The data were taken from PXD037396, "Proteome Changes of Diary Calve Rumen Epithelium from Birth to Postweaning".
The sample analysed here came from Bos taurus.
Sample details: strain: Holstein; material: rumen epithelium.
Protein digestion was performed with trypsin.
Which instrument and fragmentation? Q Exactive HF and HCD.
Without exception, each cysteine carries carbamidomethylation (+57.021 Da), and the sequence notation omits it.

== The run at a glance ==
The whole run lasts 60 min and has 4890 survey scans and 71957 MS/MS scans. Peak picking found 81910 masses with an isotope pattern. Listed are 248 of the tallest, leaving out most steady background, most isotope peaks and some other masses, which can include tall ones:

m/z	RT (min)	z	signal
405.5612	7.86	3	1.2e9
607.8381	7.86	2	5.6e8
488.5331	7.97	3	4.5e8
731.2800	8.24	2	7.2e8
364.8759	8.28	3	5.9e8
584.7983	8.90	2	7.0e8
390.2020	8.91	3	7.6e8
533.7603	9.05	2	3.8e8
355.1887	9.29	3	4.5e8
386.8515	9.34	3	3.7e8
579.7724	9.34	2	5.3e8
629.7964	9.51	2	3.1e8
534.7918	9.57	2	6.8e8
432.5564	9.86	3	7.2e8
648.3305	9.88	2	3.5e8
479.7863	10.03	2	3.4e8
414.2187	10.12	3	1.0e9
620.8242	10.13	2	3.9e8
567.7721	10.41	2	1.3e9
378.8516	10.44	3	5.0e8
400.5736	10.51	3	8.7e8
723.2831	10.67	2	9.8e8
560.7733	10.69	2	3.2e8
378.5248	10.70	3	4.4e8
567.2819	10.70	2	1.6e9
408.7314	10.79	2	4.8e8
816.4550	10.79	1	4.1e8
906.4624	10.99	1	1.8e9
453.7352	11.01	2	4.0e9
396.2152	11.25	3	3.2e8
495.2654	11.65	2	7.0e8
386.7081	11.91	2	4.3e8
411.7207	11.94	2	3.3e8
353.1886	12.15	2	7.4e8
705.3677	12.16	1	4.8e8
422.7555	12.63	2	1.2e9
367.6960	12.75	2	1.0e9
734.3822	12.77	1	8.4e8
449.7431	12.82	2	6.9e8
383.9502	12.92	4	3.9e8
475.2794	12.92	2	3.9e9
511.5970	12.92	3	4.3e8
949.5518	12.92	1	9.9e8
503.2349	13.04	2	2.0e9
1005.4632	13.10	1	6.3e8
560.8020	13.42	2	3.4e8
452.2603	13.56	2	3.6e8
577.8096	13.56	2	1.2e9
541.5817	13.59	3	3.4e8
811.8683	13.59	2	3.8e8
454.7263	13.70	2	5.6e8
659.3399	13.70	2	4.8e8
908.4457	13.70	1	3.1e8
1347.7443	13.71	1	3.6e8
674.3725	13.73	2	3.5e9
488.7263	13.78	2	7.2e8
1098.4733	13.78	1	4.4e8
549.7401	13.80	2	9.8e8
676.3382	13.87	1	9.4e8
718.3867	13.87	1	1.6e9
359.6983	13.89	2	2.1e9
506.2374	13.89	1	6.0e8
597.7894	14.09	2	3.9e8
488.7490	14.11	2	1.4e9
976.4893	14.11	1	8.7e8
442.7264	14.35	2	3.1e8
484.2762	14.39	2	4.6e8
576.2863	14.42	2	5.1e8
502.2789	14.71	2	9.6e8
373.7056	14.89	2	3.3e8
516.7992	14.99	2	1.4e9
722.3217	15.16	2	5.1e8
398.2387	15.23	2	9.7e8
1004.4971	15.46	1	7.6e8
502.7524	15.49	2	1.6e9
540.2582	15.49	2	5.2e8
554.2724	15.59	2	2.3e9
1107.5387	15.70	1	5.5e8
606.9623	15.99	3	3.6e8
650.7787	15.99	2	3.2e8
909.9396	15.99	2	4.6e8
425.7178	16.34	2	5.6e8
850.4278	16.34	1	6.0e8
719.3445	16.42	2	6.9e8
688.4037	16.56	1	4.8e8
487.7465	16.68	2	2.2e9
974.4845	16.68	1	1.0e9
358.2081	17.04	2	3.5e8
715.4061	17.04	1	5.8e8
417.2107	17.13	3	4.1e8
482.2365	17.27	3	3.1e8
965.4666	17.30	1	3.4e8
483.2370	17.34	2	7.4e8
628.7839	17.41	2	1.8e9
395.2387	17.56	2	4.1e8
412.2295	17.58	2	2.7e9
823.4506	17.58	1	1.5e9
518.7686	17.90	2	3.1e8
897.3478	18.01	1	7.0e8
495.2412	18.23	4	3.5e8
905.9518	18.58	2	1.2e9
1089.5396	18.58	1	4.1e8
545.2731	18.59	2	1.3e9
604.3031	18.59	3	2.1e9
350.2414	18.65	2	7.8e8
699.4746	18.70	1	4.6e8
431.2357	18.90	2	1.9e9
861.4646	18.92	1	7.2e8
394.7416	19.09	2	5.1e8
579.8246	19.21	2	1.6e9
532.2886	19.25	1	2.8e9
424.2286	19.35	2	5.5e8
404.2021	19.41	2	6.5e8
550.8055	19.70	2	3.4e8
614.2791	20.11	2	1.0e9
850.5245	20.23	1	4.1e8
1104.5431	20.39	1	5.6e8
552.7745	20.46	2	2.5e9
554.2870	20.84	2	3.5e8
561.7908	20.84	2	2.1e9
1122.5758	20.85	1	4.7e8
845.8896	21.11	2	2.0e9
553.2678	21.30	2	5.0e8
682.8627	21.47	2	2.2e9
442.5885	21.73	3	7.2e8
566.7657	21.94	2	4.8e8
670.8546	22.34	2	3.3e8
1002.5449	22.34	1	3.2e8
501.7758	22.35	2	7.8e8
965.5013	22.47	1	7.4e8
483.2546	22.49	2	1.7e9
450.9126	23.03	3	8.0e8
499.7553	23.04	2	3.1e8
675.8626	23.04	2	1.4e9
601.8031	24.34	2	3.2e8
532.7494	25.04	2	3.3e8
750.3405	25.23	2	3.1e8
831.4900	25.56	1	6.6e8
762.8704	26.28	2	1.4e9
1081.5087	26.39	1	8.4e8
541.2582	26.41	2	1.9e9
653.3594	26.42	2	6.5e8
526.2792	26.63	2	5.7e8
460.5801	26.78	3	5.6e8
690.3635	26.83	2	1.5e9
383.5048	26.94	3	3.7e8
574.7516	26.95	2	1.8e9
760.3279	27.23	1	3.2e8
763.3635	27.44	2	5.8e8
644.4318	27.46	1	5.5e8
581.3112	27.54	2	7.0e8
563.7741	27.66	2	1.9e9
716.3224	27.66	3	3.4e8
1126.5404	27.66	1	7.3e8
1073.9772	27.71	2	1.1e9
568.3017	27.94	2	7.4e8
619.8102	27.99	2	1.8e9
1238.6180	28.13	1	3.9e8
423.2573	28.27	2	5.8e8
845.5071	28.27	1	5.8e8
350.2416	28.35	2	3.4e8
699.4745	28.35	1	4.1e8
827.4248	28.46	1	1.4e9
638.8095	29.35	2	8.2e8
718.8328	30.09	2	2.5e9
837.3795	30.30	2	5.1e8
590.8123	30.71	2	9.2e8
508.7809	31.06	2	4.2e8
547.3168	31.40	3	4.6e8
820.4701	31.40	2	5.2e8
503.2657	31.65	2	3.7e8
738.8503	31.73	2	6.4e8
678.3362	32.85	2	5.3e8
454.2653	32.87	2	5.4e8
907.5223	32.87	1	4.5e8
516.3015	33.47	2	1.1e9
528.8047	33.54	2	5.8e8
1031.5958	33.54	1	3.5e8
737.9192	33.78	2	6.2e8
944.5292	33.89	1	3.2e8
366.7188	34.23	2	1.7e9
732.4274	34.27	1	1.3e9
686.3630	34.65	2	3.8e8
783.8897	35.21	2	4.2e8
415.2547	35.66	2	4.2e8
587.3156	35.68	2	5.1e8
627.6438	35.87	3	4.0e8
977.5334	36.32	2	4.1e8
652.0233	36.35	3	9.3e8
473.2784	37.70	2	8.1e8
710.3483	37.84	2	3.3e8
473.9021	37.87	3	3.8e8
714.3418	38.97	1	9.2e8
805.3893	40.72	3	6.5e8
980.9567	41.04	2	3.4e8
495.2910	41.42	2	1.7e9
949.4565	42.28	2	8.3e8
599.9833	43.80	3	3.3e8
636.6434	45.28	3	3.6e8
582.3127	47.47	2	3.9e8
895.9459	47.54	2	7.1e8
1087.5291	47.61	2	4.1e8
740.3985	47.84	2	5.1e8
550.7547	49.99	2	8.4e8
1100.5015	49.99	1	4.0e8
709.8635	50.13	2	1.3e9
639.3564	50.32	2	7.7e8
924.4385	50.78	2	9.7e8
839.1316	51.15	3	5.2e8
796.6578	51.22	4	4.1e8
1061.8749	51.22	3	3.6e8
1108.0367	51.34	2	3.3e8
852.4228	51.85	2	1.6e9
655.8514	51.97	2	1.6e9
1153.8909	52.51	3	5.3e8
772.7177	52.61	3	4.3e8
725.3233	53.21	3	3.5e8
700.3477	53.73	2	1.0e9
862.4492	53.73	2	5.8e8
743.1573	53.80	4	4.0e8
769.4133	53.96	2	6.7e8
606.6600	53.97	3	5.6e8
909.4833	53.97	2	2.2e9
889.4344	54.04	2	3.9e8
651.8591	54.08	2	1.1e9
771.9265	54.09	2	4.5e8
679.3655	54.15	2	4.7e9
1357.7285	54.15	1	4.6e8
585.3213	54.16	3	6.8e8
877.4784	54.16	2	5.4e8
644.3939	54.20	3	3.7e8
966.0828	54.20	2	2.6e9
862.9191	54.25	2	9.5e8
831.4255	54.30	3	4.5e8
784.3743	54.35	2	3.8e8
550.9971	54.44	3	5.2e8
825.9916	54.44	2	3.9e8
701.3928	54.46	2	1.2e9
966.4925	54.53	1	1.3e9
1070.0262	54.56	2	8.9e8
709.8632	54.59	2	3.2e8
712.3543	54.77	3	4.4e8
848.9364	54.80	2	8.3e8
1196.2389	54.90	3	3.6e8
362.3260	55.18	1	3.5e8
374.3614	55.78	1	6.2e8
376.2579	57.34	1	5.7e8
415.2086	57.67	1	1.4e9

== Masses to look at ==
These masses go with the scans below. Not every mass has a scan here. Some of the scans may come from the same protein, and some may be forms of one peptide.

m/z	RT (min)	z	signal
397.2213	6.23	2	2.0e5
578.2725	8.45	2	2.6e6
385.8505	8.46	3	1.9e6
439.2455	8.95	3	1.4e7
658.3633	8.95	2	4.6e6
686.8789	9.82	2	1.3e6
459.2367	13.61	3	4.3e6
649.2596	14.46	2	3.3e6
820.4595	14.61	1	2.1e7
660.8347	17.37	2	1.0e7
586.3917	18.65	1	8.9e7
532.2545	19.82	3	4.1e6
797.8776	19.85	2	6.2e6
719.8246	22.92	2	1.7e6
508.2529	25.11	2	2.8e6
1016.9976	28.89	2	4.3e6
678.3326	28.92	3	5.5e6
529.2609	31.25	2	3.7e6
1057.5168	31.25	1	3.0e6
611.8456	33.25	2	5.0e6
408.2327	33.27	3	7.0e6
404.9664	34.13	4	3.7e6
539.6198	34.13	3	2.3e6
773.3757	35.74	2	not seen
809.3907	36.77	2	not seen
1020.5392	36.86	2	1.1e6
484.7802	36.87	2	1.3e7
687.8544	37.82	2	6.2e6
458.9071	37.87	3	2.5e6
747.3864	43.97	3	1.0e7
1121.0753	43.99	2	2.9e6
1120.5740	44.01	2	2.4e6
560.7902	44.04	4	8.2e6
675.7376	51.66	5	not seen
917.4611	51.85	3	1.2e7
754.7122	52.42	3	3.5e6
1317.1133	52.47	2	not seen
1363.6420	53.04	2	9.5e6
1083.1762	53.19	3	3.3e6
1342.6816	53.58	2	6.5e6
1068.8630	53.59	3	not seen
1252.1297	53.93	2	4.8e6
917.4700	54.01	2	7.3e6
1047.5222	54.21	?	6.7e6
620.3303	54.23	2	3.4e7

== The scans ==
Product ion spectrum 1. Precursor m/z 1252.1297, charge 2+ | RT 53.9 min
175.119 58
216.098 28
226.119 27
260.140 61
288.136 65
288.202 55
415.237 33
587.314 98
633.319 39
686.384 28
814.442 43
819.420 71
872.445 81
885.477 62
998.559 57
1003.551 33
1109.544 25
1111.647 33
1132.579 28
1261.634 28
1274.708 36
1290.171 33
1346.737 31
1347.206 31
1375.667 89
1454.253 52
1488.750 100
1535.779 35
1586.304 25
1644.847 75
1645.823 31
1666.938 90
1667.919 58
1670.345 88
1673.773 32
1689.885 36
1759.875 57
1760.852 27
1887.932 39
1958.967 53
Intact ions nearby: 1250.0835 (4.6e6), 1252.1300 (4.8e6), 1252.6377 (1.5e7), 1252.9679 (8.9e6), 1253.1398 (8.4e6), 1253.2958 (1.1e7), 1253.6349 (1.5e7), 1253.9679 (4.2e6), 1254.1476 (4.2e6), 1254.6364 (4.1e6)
Match: ALTPQCGSGDELYIIAGAVPSDLR - 0.90
Annotated peaks: 175.119 is y1, 288.202 is y2, 587.314 is y5, 686.384 is y6, 814.442 is y8, 885.477 is y9, 998.559 is y10, 1109.544 is y21++, 1111.647 is y11, 1274.708 is y12

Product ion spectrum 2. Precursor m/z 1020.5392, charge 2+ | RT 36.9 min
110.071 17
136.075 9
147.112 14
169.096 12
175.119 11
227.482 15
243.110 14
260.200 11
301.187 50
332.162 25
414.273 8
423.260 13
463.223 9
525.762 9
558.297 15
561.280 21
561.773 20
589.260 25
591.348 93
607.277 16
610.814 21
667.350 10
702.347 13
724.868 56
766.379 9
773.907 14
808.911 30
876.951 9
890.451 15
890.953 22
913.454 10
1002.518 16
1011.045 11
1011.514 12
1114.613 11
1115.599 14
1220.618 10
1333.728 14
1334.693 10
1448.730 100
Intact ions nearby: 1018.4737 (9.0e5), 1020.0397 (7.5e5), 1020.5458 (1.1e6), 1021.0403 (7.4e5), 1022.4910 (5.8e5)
Match: SRPQPAEFHAVLDPAYIK isolated at M+1 - 0.99
Annotated peaks: 110.071 is imm H, 136.075 is imm Y, 147.112 is y1, 169.096 is int. PA, 260.200 is y2, 332.162 is int. PAY, 423.260 is y3, 525.762 is b9++, 561.280 is b10++, 591.348 is y5, 610.814 is b11++, 667.350 is b12++, 724.868 is b13++, 766.379 is b7, 808.911 is b15++, 890.451 is b16++, 890.953 is b16++ isotope, 913.454 is b8, 1011.045 is prec-H2O++, 1011.514 is prec-NH3++, 1220.618 is b11, 1333.728 is b12, 1448.730 is b13

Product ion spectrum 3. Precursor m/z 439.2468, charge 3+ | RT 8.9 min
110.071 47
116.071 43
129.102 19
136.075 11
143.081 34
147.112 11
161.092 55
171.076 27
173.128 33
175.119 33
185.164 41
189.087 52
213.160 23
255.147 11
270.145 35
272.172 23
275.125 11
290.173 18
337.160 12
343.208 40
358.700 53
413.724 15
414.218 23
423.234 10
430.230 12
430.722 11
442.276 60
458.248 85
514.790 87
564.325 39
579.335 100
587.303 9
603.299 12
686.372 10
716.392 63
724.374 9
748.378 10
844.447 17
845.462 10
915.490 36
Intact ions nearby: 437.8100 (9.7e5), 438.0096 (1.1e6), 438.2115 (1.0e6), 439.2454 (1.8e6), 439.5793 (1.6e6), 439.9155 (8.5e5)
Match: STVIAQHHVAPR - 0.99
Annotated peaks: 110.071 is imm H, 161.092 is a2, 171.076 is b2-H2O, 175.119 is y1, 185.164 is int. VI-CO, 189.087 is b2, 213.160 is int. VI, 255.147 is y2-NH3, 270.145 is b3-H2O, 272.172 is y2, 275.125 is int. HH, 290.173 is y5++, 337.160 is int. AQH, 343.208 is y3, 358.700 is y6++, 414.218 is y7-NH3++, 442.276 is y4, 458.248 is y8++, 514.790 is y9++, 564.325 is y10++, 579.335 is y5, 716.392 is y6, 844.447 is y7, 915.490 is y8

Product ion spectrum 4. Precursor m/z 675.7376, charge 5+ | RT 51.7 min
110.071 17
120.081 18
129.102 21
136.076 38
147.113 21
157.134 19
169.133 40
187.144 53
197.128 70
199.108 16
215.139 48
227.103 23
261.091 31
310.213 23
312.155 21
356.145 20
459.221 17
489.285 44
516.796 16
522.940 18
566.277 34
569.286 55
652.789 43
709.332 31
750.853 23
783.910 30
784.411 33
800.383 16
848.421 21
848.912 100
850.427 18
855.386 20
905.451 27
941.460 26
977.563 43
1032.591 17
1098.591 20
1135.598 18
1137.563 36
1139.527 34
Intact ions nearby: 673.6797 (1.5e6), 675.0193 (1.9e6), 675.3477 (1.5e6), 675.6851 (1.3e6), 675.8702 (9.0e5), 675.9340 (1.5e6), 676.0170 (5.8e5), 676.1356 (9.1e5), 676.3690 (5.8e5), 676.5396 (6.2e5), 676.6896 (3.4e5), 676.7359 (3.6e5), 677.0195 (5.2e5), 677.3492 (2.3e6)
Match: KMGEDMHTIGFGIYEVPEELTGQTNIHLSK - 0.60; or another sequence or form - 0.40
Annotated peaks: 110.071 is imm H, 120.081 is imm F, 129.102 is y1-H2O, 136.076 is imm Y, 147.113 is y1, 356.145 is int. PEE, 522.940 is y14+++, 652.789 is b12++, 709.332 is b13++, 783.910 is y14++, 784.411 is y14++ isotope, 855.386 is b15++, 1098.591 is y10

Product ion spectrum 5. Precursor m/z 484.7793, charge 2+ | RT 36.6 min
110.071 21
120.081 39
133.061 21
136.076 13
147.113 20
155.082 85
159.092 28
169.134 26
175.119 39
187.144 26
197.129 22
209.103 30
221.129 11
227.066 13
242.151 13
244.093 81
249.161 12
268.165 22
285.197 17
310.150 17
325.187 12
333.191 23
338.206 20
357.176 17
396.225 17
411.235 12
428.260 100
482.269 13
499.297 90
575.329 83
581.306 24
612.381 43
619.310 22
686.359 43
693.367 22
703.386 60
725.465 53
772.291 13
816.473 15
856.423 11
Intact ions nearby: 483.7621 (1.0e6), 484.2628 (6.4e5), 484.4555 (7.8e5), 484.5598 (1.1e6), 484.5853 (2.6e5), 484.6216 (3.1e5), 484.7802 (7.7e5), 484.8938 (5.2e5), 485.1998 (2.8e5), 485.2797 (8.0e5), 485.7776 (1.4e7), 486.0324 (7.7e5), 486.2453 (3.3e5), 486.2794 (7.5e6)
Match: DQLLPNLR - 0.80; or another sequence or form - 0.20
Annotated peaks: 175.119 is y1, 227.066 is b2-NH3, 244.093 is b2, 325.187 is int. LPN, 357.176 is b3, 482.269 is y4-NH3, 499.297 is y4, 612.381 is y5, 725.465 is y6

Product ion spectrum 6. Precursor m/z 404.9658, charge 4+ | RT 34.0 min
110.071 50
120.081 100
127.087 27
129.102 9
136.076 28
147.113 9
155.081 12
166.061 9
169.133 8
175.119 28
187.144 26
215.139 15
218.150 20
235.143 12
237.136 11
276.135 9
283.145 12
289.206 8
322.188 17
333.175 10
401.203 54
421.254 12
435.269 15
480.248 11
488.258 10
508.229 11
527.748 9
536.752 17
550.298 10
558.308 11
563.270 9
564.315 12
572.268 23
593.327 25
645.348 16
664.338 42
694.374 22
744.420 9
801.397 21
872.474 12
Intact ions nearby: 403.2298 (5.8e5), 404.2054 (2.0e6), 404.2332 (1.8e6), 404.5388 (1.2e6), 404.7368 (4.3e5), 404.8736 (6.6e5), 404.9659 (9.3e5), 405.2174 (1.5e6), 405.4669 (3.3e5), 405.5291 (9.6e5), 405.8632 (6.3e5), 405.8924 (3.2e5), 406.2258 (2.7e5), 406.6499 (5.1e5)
Match: GPPGHWIQVSHVFR - 0.99
Annotated peaks: 110.071 is imm H, 120.081 is imm F, 127.087 is a2, 155.081 is b2, 175.119 is y1, 322.188 is y2, 421.254 is y3, 488.258 is y12+++, 558.308 is y4, 645.348 is y5, 744.420 is y6, 872.474 is y7
Further peaks fit a co-eluting peptide: FYVHNDIFR/3 at m/z 404.21, with 435.269 is y3, 550.298 is y4, 664.338 is y5, 801.397 is y6

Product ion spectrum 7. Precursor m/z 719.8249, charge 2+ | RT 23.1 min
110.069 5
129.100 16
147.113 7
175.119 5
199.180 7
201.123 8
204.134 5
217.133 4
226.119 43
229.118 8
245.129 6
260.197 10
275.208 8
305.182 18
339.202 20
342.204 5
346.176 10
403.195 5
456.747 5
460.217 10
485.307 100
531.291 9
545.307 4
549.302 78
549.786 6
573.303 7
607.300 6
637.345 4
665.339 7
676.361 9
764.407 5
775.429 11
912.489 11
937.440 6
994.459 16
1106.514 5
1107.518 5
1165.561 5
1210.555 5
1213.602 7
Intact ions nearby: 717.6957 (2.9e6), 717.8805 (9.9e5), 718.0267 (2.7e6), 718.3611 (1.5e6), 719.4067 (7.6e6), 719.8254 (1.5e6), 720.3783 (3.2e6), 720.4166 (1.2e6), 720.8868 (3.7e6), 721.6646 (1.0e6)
Match: LDSEGGSEMLSSAR - 0.90
Annotated peaks: 175.119 is y1, 201.123 is a2, 229.118 is b2, 403.195 is y4-NH3, 460.217 is y9-H2O++, 937.440 is y9, 994.459 is y10
Further peaks fit a co-eluting peptide: ILDWHVANTDKK/2 at m/z 720.38, with 147.113 is y1, 275.208 is y2, 342.204 is b3, 665.339 is b5, 676.361 is y6, 764.407 is b6, 775.429 is y7, 912.489 is y8, 1165.561 is b10, 1213.602 is y10

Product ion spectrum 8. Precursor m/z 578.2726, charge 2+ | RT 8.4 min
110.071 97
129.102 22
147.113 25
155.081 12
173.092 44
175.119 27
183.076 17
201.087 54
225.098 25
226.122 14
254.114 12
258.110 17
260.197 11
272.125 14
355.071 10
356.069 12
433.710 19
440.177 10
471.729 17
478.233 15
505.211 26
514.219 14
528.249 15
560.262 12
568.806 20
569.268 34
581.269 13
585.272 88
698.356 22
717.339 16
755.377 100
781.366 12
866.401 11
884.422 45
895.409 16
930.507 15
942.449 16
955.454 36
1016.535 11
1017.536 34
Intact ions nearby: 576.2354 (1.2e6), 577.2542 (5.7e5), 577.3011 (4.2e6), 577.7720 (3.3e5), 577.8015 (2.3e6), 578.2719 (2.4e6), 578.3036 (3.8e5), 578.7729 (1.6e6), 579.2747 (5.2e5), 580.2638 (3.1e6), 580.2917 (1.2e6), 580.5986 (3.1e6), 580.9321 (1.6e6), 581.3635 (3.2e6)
Match: EAAEGLGSHER - 0.99
Annotated peaks: 110.071 is imm H, 173.092 is a2, 175.119 is y1, 183.076 is b2-H2O, 201.087 is b2, 225.098 is int. SH, 254.114 is b3-H2O, 258.110 is int. AEG, 272.125 is b3, 433.710 is y8-H2O++, 440.177 is b5-H2O, 478.233 is y9++, 528.249 is y4, 569.268 is prec-H2O++, 585.272 is y5, 698.356 is y6, 755.377 is y7, 866.401 is y8-H2O, 884.422 is y8, 955.454 is y9

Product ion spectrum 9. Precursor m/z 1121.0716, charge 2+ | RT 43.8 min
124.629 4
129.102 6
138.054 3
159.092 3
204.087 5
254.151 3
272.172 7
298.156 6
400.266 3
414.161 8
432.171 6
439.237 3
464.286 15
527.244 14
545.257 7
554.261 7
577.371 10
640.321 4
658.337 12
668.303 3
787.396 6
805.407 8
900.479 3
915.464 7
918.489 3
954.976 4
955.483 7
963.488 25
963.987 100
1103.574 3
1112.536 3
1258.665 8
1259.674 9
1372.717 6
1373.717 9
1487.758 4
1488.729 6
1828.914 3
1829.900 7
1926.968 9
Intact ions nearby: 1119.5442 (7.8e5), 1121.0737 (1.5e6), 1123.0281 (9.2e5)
Match: WKPPMIDNPN[+0.9840]YQGIWKPR - 0.40; or WKPPMIDNPNYQ[+0.9840]GIWKPR - 0.20; or WKPPMIDN[+0.9840]PNYQGIWKPR - 0.15; or another sequence or form - 0.25
Localization is not certain.
Annotated peaks for the leading candidate: 159.092 is imm W, 272.172 is y2, 298.156 is b2-NH3, 400.266 is y3, 439.237 is int. PPMI, 640.321 is b5, 915.464 is y15++, 954.976 is y16-H2O++, 955.483 is y16-NH3++, 963.987 is y16++, 1112.536 is prec-NH3++, 1259.674 is y10, 1373.717 is y11, 1488.729 is y12, 1829.900 is y15, 1926.968 is y16

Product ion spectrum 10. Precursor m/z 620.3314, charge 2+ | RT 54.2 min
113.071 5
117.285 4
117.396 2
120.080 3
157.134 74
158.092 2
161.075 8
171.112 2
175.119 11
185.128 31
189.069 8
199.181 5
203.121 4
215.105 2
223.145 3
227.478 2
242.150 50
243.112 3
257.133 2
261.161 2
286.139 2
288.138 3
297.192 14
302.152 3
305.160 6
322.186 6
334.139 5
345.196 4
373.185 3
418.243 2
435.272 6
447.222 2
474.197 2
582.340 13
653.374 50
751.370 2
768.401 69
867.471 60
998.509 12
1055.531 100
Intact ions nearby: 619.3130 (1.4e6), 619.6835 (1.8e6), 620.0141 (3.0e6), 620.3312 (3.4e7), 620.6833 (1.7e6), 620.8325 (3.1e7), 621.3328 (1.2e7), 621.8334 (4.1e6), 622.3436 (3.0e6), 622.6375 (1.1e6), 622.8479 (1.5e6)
Match: ALGMVDAFIFR - 0.99
Annotated peaks: 120.080 is imm F, 157.134 is a2, 158.092 is y1-NH3, 161.075 is int. GM-CO, 171.112 is int. LG, 175.119 is y1, 185.128 is b2, 189.069 is int. GM, 242.150 is b3, 261.161 is int. FI, 286.139 is int. VDA, 288.138 is int. GMV, 302.152 is int. LGM, 305.160 is y2-NH3, 322.186 is y2, 334.139 is int. DAF, 345.196 is a4, 373.185 is b4, 418.243 is y3-NH3, 435.272 is y3, 447.222 is int. DAFI, 582.340 is y4, 653.374 is y5, 751.370 is y6-NH3, 768.401 is y6, 867.471 is y7, 998.509 is y8, 1055.531 is y9

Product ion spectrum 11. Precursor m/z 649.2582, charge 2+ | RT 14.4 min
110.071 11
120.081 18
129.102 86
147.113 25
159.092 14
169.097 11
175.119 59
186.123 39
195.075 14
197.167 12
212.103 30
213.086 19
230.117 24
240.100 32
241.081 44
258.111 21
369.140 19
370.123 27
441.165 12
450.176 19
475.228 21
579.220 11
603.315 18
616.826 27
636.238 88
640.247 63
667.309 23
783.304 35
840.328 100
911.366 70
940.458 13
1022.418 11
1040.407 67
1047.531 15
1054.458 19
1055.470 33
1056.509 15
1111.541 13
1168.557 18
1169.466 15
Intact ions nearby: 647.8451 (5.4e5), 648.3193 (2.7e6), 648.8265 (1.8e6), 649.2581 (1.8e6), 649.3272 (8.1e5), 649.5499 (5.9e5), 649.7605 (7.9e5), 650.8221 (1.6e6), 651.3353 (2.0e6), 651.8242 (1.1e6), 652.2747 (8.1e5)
Match: QEEAGFGECDR - 0.99
Annotated peaks: 120.081 is imm F, 175.119 is y1, 230.117 is a2, 240.100 is b2-H2O, 241.081 is b2-NH3, 258.111 is b2, 369.140 is b3-H2O, 370.123 is b3-NH3, 441.165 is b4-NH3, 450.176 is y3, 579.220 is y4, 636.238 is y5, 640.247 is prec-H2O++, 783.304 is y6, 840.328 is y7, 911.366 is y8, 1040.407 is y9, 1169.466 is y10

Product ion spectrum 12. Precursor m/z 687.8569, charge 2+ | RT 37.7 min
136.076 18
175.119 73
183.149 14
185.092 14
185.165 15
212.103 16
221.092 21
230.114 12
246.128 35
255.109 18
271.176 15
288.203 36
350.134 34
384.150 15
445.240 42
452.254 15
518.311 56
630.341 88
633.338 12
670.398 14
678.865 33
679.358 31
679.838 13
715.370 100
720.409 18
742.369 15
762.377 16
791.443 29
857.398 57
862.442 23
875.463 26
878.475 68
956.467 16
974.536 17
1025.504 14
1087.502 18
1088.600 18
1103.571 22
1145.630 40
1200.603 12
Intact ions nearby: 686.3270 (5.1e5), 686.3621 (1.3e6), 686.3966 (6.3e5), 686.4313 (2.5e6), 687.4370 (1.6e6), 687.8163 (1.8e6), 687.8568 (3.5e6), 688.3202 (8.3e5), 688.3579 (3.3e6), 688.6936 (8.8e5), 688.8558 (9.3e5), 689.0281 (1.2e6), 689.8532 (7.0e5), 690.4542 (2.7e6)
Match: DREVIEDVMLR - 0.99
Annotated peaks: 175.119 is y1, 255.109 is b2-NH3, 271.176 is y2-NH3, 288.203 is y2, 384.150 is b3-NH3, 518.311 is y4, 630.341 is y10++, 633.338 is y5, 742.369 is b6, 762.377 is y6, 857.398 is b7, 875.463 is y7, 956.467 is b8, 974.536 is y8, 1087.502 is b9, 1103.571 is y9, 1200.603 is b10
Further peaks fit a co-eluting peptide: YGEYFPGTGDLR/2 at m/z 687.82, with 221.092 is b2, 350.134 is b3, 715.370 is y7, 862.442 is y8, 1025.504 is y9

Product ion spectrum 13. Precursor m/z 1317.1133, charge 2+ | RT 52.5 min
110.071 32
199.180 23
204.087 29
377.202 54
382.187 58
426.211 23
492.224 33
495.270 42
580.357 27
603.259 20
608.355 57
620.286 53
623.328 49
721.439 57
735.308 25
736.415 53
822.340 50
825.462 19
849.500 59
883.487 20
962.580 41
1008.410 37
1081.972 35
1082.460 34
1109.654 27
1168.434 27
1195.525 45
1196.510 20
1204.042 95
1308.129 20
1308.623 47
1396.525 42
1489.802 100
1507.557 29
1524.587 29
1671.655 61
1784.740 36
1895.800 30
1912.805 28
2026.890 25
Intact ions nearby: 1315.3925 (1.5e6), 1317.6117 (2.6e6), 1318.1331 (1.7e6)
Match: LLPFHLQLFQNNCGESDQDTEK - 0.99
Annotated peaks: 110.071 is imm H, 199.180 is a2, 377.202 is y3, 382.187 is int. PFH, 492.224 is y4, 495.270 is int. LPFH, 580.357 is a5, 603.259 is y5-NH3, 608.355 is b5, 620.286 is y5, 623.328 is int. PFHLQ, 721.439 is b6, 735.308 is y6, 736.415 is int. PFHLQL, 822.340 is y7, 849.500 is b7, 962.580 is b8, 1008.410 is y9, 1081.972 is y18++, 1109.654 is b9, 1168.434 is y10, 1195.525 is y20-NH3++, 1204.042 is y20++, 1396.525 is y12, 1507.557 is y13-NH3, 1524.587 is y13, 1671.655 is y14, 1784.740 is y15, 1912.805 is y16

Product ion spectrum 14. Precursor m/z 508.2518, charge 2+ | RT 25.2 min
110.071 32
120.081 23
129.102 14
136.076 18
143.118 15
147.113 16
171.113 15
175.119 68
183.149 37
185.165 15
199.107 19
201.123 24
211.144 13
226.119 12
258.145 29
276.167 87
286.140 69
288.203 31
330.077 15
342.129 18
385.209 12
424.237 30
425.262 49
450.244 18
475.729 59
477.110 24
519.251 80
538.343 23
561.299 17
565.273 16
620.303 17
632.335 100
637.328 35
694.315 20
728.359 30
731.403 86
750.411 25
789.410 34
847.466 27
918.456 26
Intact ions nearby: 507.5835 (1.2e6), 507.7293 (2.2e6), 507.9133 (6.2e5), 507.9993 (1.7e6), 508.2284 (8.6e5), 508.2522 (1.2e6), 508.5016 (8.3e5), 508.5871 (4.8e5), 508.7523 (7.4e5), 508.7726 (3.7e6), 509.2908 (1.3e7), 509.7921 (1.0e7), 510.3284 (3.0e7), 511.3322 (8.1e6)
Match: PEDIISEGR - 0.99
Annotated peaks: 175.119 is y1, 199.107 is a2, 342.129 is b3, 561.299 is y5, 789.410 is y7, 918.456 is y8

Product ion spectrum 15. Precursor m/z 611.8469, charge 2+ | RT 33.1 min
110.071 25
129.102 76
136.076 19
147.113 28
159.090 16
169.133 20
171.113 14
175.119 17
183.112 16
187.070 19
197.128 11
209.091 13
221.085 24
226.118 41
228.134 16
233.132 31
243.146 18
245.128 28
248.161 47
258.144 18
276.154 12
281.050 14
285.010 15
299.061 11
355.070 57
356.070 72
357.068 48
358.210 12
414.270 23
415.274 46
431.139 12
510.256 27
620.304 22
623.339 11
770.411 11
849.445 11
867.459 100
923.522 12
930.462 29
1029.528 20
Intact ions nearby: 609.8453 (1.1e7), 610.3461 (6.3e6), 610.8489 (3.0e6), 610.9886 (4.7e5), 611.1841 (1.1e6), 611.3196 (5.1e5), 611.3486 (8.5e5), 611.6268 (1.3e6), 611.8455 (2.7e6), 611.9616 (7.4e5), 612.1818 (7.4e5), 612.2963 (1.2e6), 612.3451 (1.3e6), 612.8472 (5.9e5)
Match: LNKPFIFDTK - 0.99
Annotated peaks: 129.102 is y1-H2O, 147.113 is y1, 228.134 is b2, 248.161 is y2, 358.210 is int. PFI, 510.256 is y4, 620.304 is int. PFIFD, 623.339 is y5, 770.411 is y6, 849.445 is y7-H2O, 867.459 is y7

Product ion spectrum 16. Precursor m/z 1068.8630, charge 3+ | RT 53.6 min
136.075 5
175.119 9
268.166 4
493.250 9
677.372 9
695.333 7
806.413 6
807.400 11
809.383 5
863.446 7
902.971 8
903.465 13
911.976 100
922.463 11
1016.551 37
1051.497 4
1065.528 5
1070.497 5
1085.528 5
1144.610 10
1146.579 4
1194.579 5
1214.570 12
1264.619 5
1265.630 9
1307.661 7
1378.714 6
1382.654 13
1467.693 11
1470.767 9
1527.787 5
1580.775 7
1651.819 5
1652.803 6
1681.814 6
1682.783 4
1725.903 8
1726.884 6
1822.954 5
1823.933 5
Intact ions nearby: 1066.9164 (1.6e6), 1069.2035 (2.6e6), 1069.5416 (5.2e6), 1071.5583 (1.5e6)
Match: SPNPEGINIYEPAPPTGPTQQPLEALGNFR - 0.99
Annotated peaks: 136.075 is imm Y, 175.119 is y1, 493.250 is y4, 677.372 is y6, 695.333 is b7, 806.413 is y7, 809.383 is b8, 863.446 is y16++, 902.971 is y17-H2O++, 903.465 is y17-NH3++, 911.976 is y17++, 922.463 is b9, 1016.551 is y9, 1085.528 is b10, 1144.610 is y10, 1214.570 is b11, 1382.654 is b13, 1470.767 is y13, 1527.787 is y14, 1725.903 is y16, 1822.954 is y17

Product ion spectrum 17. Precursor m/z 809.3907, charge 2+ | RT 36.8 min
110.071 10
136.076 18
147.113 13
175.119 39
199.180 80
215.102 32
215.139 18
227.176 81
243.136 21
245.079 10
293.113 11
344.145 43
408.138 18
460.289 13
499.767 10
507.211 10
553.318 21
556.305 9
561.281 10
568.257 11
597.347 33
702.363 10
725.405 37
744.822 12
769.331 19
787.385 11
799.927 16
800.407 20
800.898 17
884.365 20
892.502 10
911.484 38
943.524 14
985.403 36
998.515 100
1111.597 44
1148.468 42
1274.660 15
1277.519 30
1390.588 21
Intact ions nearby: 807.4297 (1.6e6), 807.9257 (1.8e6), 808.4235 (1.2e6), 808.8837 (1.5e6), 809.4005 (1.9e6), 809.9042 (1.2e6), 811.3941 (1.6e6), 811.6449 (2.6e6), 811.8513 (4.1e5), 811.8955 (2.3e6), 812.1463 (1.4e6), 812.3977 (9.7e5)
Match: unassigned

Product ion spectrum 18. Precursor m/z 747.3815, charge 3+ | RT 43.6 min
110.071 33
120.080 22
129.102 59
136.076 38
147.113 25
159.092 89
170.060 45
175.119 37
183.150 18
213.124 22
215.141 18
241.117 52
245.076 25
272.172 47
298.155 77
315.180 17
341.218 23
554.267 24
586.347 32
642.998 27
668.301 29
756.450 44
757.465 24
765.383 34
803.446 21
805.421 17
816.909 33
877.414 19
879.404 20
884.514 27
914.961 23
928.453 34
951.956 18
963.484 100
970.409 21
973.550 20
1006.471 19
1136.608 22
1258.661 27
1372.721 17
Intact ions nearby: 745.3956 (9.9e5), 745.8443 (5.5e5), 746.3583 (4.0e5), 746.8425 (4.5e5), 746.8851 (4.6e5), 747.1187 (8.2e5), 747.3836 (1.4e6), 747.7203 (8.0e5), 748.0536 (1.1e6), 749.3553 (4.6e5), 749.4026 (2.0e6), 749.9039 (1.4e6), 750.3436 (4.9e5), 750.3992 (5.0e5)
Match: WKPPMIDNPNYQGIWKPR - 0.99
Annotated peaks: 136.076 is imm Y, 159.092 is imm W, 175.119 is y1, 272.172 is y2, 298.155 is b2-NH3, 315.180 is b2, 554.267 is int. PPMID, 586.347 is y4, 756.450 is y6, 884.514 is y7, 914.961 is y15++, 963.484 is y16++, 1258.661 is y10, 1372.721 is y11

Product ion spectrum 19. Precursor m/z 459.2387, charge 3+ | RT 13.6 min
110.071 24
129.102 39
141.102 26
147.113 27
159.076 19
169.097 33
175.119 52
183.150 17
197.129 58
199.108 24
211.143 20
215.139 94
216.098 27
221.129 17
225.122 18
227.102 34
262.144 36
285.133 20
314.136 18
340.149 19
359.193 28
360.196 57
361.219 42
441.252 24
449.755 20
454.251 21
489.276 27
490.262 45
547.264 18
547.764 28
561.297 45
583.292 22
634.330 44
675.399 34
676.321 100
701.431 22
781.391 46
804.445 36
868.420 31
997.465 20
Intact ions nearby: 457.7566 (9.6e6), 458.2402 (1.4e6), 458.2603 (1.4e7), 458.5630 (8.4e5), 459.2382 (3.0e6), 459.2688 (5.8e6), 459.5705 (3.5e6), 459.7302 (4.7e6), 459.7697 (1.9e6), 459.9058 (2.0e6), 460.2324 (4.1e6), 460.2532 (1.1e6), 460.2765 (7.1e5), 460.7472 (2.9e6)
Match: LPAPESPTEAHAR - 0.99
Annotated peaks: 110.071 is imm H, 175.119 is y1, 183.150 is a2, 211.143 is b2, 314.136 is int. PES, 361.219 is b4-H2O, 454.251 is y4, 490.262 is b5-H2O, 547.764 is y10++, 583.292 is y5, 781.391 is y7, 868.420 is y8, 997.465 is y9

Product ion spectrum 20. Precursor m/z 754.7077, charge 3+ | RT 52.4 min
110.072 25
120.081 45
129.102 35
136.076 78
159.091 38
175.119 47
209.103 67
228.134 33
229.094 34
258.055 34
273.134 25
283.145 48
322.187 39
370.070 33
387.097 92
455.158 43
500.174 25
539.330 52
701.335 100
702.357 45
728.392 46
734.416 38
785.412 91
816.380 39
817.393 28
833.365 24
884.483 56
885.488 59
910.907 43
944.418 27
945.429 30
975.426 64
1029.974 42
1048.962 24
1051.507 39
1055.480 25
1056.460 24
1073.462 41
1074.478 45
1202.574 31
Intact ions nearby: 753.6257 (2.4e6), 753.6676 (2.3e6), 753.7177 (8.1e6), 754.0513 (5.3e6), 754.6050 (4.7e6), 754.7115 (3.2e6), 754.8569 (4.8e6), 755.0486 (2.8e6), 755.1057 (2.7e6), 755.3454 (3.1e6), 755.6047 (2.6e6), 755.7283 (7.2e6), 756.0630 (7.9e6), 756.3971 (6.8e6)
Match: AHLLAEVIDNLEQDPEHYR - 0.90
Annotated peaks: 110.072 is imm H, 136.076 is imm Y, 175.119 is y1, 209.103 is b2, 322.187 is b3, 701.335 is y5, 734.416 is b7, 944.418 is y7, 945.429 is y7 isotope, 1073.462 is y8

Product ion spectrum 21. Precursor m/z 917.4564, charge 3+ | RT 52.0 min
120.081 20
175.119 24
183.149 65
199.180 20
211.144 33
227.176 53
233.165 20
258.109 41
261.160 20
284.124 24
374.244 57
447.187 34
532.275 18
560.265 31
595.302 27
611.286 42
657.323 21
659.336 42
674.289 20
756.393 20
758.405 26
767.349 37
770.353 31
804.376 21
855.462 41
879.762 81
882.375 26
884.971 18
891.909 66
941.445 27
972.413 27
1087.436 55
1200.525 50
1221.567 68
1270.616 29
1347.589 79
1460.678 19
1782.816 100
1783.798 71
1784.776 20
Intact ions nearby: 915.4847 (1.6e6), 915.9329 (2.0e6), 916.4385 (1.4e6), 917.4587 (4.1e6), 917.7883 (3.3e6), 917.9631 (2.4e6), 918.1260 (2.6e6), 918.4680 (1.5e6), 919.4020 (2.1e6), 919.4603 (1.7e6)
Match: LPPGEYIVVPSTFEPNKDGDFCIR - 0.90
Annotated peaks: 120.081 is imm F, 175.119 is y1, 183.149 is a2, 211.144 is b2, 284.124 is int. PGE, 447.187 is int. PGEY, 595.302 is y4, 611.286 is y10++, 657.323 is b6, 659.336 is int. PGEYIV, 767.349 is y6, 879.762 is y23+++, 882.375 is y7, 891.909 is y15++, 941.445 is y16++, 1221.567 is y10, 1270.616 is y22++, 1782.816 is y15

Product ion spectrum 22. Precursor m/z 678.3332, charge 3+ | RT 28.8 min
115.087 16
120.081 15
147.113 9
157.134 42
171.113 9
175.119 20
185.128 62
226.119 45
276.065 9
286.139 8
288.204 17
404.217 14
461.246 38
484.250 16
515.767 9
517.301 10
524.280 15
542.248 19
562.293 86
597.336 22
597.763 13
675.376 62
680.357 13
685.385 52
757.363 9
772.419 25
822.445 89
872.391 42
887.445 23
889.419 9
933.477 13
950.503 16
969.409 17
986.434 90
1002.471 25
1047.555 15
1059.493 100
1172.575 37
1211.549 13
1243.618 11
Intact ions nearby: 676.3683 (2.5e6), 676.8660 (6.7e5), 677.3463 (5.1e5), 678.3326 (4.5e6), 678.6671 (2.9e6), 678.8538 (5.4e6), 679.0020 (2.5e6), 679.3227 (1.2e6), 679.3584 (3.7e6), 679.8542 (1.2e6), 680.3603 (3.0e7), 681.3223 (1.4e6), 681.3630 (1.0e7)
Match: RPTEICDNPQFITGGATR - 0.99
Annotated peaks: 120.081 is imm F, 175.119 is y1, 226.119 is int. PQ, 276.065 is int. CD, 461.246 is y5, 484.250 is b4, 515.767 is y10-NH3++, 524.280 is y10++, 542.248 is b9++, 562.293 is y6, 597.336 is b5, 597.763 is b10-NH3++, 675.376 is y7, 757.363 is b6, 822.445 is y8, 872.391 is b7, 933.477 is y9-NH3, 950.503 is y9, 969.409 is b8-NH3, 986.434 is b8, 1047.555 is y10, 1211.549 is b10

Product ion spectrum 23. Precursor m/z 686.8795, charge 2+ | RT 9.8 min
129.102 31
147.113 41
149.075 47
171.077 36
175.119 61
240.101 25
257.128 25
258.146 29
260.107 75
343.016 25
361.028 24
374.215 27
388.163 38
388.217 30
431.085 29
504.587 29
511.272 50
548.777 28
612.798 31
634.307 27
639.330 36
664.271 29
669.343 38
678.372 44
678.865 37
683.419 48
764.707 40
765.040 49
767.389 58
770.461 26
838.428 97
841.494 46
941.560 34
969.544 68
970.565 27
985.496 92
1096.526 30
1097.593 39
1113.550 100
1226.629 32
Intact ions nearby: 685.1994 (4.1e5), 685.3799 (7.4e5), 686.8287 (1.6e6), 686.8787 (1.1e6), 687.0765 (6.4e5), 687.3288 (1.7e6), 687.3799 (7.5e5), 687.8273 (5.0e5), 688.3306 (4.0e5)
Match: RVVQSISAQQEK - 0.99
Annotated peaks: 129.102 is y1-H2O, 147.113 is y1, 258.146 is y2-H2O, 678.372 is prec-NH3++, 683.419 is b6, 770.461 is b7, 841.494 is b8, 969.544 is b9, 1097.593 is b10, 1226.629 is b11

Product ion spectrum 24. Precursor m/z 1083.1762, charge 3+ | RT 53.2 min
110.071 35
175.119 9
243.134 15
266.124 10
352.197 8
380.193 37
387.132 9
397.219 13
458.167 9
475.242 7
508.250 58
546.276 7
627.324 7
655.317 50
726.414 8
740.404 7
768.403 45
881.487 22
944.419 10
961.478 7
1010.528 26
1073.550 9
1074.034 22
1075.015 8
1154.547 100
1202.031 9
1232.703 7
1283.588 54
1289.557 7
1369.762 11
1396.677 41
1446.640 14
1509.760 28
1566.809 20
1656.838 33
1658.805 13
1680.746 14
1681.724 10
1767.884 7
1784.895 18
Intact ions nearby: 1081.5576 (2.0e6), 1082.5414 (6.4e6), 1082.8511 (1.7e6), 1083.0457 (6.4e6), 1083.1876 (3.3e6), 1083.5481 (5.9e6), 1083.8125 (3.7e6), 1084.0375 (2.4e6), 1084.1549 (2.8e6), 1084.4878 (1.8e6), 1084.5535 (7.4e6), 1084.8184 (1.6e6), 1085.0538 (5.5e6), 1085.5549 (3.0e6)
Match: MGEDMHTIGFGIYEVPEELTGQTNIHLSK isolated at M+1 - 0.55; or another sequence or form - 0.45
Annotated peaks: 110.071 is imm H, 1289.557 is b12, 1566.809 is y14, 1680.746 is b15

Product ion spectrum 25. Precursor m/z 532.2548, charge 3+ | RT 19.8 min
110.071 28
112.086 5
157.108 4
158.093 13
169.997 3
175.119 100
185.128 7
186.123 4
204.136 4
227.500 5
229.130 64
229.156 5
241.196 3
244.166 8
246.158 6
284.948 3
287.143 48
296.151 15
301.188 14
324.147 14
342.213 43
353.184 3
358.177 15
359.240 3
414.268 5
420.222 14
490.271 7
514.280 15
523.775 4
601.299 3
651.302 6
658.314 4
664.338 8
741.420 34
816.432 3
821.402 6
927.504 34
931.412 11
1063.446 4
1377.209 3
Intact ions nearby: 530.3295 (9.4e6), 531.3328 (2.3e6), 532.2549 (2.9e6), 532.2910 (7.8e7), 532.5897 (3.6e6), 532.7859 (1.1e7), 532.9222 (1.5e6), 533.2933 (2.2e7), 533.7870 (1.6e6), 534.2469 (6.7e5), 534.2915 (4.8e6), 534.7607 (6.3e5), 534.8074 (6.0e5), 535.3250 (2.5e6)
Match: RLDSEGGSEMLSSAR - 0.99
Annotated peaks: 112.086 is imm R-NH3, 157.108 is y1-H2O, 158.093 is y1-NH3, 175.119 is y1, 229.130 is y2-NH3, 246.158 is y2, 358.177 is b7++, 420.222 is y4, 601.299 is b5, 658.314 is b6, 664.338 is y6, 931.412 is b9

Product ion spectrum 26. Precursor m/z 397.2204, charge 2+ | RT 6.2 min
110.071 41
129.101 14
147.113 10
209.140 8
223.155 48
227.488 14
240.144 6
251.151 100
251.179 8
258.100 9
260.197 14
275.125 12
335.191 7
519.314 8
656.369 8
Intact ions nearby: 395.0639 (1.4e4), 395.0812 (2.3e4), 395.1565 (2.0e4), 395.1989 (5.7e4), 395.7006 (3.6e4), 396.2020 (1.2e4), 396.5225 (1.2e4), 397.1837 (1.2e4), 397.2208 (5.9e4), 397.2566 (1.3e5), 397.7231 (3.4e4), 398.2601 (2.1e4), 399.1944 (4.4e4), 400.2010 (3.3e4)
Match: HHAISTK - 0.98
Annotated peaks: 110.071 is imm H, 129.101 is y1-H2O, 147.113 is y1, 275.125 is b2, 335.191 is y3, 519.314 is y5, 656.369 is y6

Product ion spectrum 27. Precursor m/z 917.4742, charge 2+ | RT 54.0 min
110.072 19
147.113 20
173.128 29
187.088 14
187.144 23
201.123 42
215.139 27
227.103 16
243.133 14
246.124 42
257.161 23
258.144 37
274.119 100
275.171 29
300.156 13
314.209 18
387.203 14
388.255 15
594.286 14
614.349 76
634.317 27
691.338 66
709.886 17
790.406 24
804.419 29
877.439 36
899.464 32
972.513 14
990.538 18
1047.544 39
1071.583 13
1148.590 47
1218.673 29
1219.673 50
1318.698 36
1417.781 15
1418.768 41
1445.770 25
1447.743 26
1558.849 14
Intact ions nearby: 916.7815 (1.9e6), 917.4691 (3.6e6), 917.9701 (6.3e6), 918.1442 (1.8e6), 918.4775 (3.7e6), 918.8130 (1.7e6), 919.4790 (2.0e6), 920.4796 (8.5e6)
Match: SWIEGLTGLSVGPDFQK - 0.99
Annotated peaks: 147.113 is y1, 173.128 is int. LS-CO, 187.144 is int. LT-CO, 201.123 is int. LS, 215.139 is int. LT, 243.133 is int. IE, 246.124 is a2, 257.161 is y2-H2O, 258.144 is y2-NH3, 274.119 is b2, 275.171 is y2, 300.156 is int. IEG, 387.203 is b3, 634.317 is y5, 691.338 is y6, 790.406 is y7, 877.439 is y8, 972.513 is y9-H2O, 1047.544 is y10, 1148.590 is y11, 1318.698 is y13, 1447.743 is y14

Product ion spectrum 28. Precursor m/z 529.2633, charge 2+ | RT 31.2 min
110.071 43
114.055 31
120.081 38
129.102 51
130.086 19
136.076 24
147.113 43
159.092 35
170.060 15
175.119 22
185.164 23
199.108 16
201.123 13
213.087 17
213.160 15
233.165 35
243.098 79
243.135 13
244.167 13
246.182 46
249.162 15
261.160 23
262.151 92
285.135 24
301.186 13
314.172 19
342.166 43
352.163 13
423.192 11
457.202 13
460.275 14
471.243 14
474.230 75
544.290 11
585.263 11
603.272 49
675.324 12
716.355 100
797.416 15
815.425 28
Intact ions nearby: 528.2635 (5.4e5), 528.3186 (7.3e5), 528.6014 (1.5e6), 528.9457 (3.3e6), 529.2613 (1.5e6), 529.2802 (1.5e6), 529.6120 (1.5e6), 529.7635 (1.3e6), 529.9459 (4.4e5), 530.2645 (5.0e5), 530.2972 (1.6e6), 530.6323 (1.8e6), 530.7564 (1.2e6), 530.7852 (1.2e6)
Match: [+42.0106]-AEVLEPDSR - 0.99
Annotated peaks: 114.055 is b1, 175.119 is y1, 185.164 is int. VL-CO, 213.087 is int. PD, 213.160 is int. VL, 243.098 is b2, 243.135 is int. LE, 262.151 is y2, 314.172 is a3, 342.166 is b3, 457.202 is y4-NH3, 471.243 is int. EVLE, 474.230 is y4, 585.263 is y5-H2O, 603.272 is y5, 716.355 is y6, 797.416 is y7-H2O, 815.425 is y7

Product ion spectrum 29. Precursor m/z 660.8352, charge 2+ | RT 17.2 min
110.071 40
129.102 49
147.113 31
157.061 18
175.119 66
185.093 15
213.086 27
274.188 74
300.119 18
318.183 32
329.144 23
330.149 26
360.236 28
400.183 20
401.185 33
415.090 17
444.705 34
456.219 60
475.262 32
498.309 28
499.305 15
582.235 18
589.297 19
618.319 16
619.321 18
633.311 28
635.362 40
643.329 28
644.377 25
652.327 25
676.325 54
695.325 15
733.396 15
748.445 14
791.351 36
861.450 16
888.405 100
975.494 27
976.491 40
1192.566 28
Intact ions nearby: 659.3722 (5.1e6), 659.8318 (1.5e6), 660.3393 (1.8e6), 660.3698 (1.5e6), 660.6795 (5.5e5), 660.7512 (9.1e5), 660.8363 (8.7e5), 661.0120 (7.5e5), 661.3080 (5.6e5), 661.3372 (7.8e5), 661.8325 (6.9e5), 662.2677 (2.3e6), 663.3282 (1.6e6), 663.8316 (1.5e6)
Match: KPDSVVISCGMK - 0.90
Annotated peaks: 129.102 is y1-H2O, 147.113 is y1, 582.235 is y5, 652.327 is prec-NH3++, 695.325 is y6, 1192.566 is y11

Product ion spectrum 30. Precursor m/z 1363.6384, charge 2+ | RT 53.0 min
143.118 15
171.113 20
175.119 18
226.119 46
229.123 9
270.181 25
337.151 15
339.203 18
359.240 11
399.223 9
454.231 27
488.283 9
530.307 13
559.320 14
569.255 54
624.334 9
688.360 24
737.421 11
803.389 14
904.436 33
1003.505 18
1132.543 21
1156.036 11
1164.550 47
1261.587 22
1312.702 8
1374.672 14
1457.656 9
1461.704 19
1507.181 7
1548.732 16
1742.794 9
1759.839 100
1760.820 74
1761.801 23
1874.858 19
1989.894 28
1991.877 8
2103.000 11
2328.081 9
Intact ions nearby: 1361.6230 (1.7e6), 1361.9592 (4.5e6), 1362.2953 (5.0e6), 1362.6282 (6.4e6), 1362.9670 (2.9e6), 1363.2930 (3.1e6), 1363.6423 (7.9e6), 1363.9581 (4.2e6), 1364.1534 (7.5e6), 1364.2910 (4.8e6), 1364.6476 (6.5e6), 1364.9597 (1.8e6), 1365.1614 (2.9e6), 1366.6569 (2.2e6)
Match: GLVEPQIDDPNSSLEEVTDEAEAIR - 0.90
Annotated peaks: 143.118 is a2, 171.113 is b2, 175.119 is y1, 226.119 is int. PQ, 270.181 is b3, 339.203 is int. PQI, 359.240 is y3, 399.223 is b4, 454.231 is int. VEPQ, 488.283 is y4, 559.320 is y5, 569.255 is int. PQIDD, 624.334 is b6, 688.360 is y6, 737.421 is b7, 803.389 is y7, 904.436 is y8, 1003.505 is y9, 1132.543 is y10, 1156.036 is y21-NH3++, 1164.550 is y21++, 1261.587 is y11, 1374.672 is y12, 1461.704 is y13, 1548.732 is y14, 1742.794 is y16-NH3, 1759.839 is y16, 1874.858 is y17, 1989.894 is y18, 2328.081 is y21

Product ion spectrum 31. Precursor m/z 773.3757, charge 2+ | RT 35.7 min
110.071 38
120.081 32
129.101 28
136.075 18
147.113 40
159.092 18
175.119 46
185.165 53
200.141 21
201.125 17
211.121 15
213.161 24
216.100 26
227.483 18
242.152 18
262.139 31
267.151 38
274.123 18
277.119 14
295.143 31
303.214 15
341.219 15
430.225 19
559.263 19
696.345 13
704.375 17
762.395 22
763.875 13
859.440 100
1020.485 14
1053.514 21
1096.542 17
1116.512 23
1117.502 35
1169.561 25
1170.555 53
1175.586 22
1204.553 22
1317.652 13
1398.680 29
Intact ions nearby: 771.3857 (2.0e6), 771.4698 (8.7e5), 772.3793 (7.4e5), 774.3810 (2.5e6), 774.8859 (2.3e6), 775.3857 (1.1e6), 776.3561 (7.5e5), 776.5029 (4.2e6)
Match: FFYAGTPPAGPAAAAH - 0.40; or another sequence or form - 0.60
Annotated peaks: 110.071 is imm H, 120.081 is imm F, 136.075 is imm Y, 267.151 is a2, 295.143 is b2, 430.225 is y10++, 762.395 is y9, 859.440 is y10, 1398.680 is y15

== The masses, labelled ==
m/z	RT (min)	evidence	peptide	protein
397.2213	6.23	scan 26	HHAISTK	CANX
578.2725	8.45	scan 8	EAAEGLGSHER	CAPN2
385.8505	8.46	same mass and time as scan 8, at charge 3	EAAEGLGSHER	CAPN2
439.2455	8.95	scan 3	STVIAQHHVAPR	NCCRP1
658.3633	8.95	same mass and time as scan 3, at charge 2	STVIAQHHVAPR	NCCRP1
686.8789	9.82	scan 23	RVVQSISAQQEK	ATP5PB
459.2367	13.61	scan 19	LPAPESPTEAHAR	NCCRP1
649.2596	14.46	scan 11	QEEAGFGECDR	ENDOD1
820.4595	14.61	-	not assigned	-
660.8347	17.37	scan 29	KPDSVVISCGMK	DRG2
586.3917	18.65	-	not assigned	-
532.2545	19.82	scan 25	RLDSEGGSEMLSSAR	ENDOD1
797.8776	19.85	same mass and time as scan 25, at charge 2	RLDSEGGSEMLSSAR	ENDOD1
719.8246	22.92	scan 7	LDSEGGSEMLSSAR	ENDOD1
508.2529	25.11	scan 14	PEDIISEGR	MPST
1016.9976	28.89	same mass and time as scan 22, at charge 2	RPTEICDNPQFITGGATR	CAPN2
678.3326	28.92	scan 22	RPTEICDNPQFITGGATR	CAPN2
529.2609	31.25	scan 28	[+42.0106]-AEVLEPDSR	HEBP2
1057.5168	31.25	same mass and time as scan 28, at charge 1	[+42.0106]-AEVLEPDSR	HEBP2
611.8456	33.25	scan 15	LNKPFIFDTK	CANX
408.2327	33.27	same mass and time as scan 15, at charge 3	LNKPFIFDTK	CANX
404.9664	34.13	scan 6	GPPGHWIQVSHVFR	NCCRP1
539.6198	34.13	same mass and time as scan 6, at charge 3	GPPGHWIQVSHVFR	NCCRP1
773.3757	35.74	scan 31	FFYAGTPPAGPAAAAH (only a guess)	ENDOD1, if the peptide is right
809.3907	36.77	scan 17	not assigned	-
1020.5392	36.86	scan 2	SRPQPAEFHAVLDPAYIK isolated at M+1	MPST
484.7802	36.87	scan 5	DQLLPNLR (uncertain)	PCBD1, if the peptide is right
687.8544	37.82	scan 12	DREVIEDVMLR	ENDOD1
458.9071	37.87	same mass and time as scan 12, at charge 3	DREVIEDVMLR	ENDOD1
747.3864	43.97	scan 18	WKPPMIDNPNYQGIWKPR	CANX
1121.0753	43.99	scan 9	WKPPMIDNPN[+0.9840]YQGIWKPR (only a guess)	CANX, if the peptide is right
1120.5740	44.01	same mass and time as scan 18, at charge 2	WKPPMIDNPNYQGIWKPR	CANX
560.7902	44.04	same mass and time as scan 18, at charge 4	WKPPMIDNPNYQGIWKPR	CANX
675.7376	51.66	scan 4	KMGEDMHTIGFGIYEVPEELTGQTNIHLSK (uncertain)	CAPN2, if the peptide is right
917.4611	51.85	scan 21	LPPGEYIVVPSTFEPNKDGDFCIR	CAPN2
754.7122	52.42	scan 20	AHLLAEVIDNLEQDPEHYR	a variant or close relative of DCPS
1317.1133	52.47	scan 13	LLPFHLQLFQNNCGESDQDTEK	ENDOD1
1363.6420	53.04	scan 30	GLVEPQIDDPNSSLEEVTDEAEAIR	ENDOD1
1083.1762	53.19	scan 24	MGEDMHTIGFGIYEVPEELTGQTNIHLSK isolated at M+1 (uncertain)	CAPN2, if the peptide is right
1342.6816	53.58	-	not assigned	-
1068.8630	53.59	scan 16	SPNPEGINIYEPAPPTGPTQQPLEALGNFR	NCCRP1
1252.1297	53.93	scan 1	ALTPQCGSGDELYIIAGAVPSDLR	ENDOD1
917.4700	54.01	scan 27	SWIEGLTGLSVGPDFQK	CNN2
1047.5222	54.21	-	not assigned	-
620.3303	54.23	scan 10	ALGMVDAFIFR	Serpin B4 (F1MN78)

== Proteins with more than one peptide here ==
- Scans 1, 7, 11, 12, 13, 25 and 30: 7 peptides of ENDOD1 protein (ENDOD1, A7YY77). These scans cover residues 26-36, 95-119, 185-208, 242-252, 257-278 and 295-309 of its 500 residues. Scan 31 may belong here too.
- Scans 2 and 14: 2 peptides of Sulfurtransferase (MPST, A0A3Q1M9D2). These scans cover residues 429-446 and 567-575 of its 579 residues.
- Scans 3, 6, 16 and 19: 4 peptides of F-box only protein 50 (NCCRP1, G3N3T9). These scans cover residues 43-55, 93-122, 191-202 and 207-220 of its 260 residues.
- Scans 8, 21 and 22: 3 peptides of Calpain-2 catalytic subunit (CAPN2, Q27971). These scans cover residues 13-23, 77-94 and 477-500 of its 700 residues. Scans 4 and 24 may belong here too.
- Scans 15, 18 and 26: 3 peptides of Calnexin (CANX, A7Z066). These scans cover residues 129-145 and 384-401 of its 593 residues. Scan 9 may belong here too.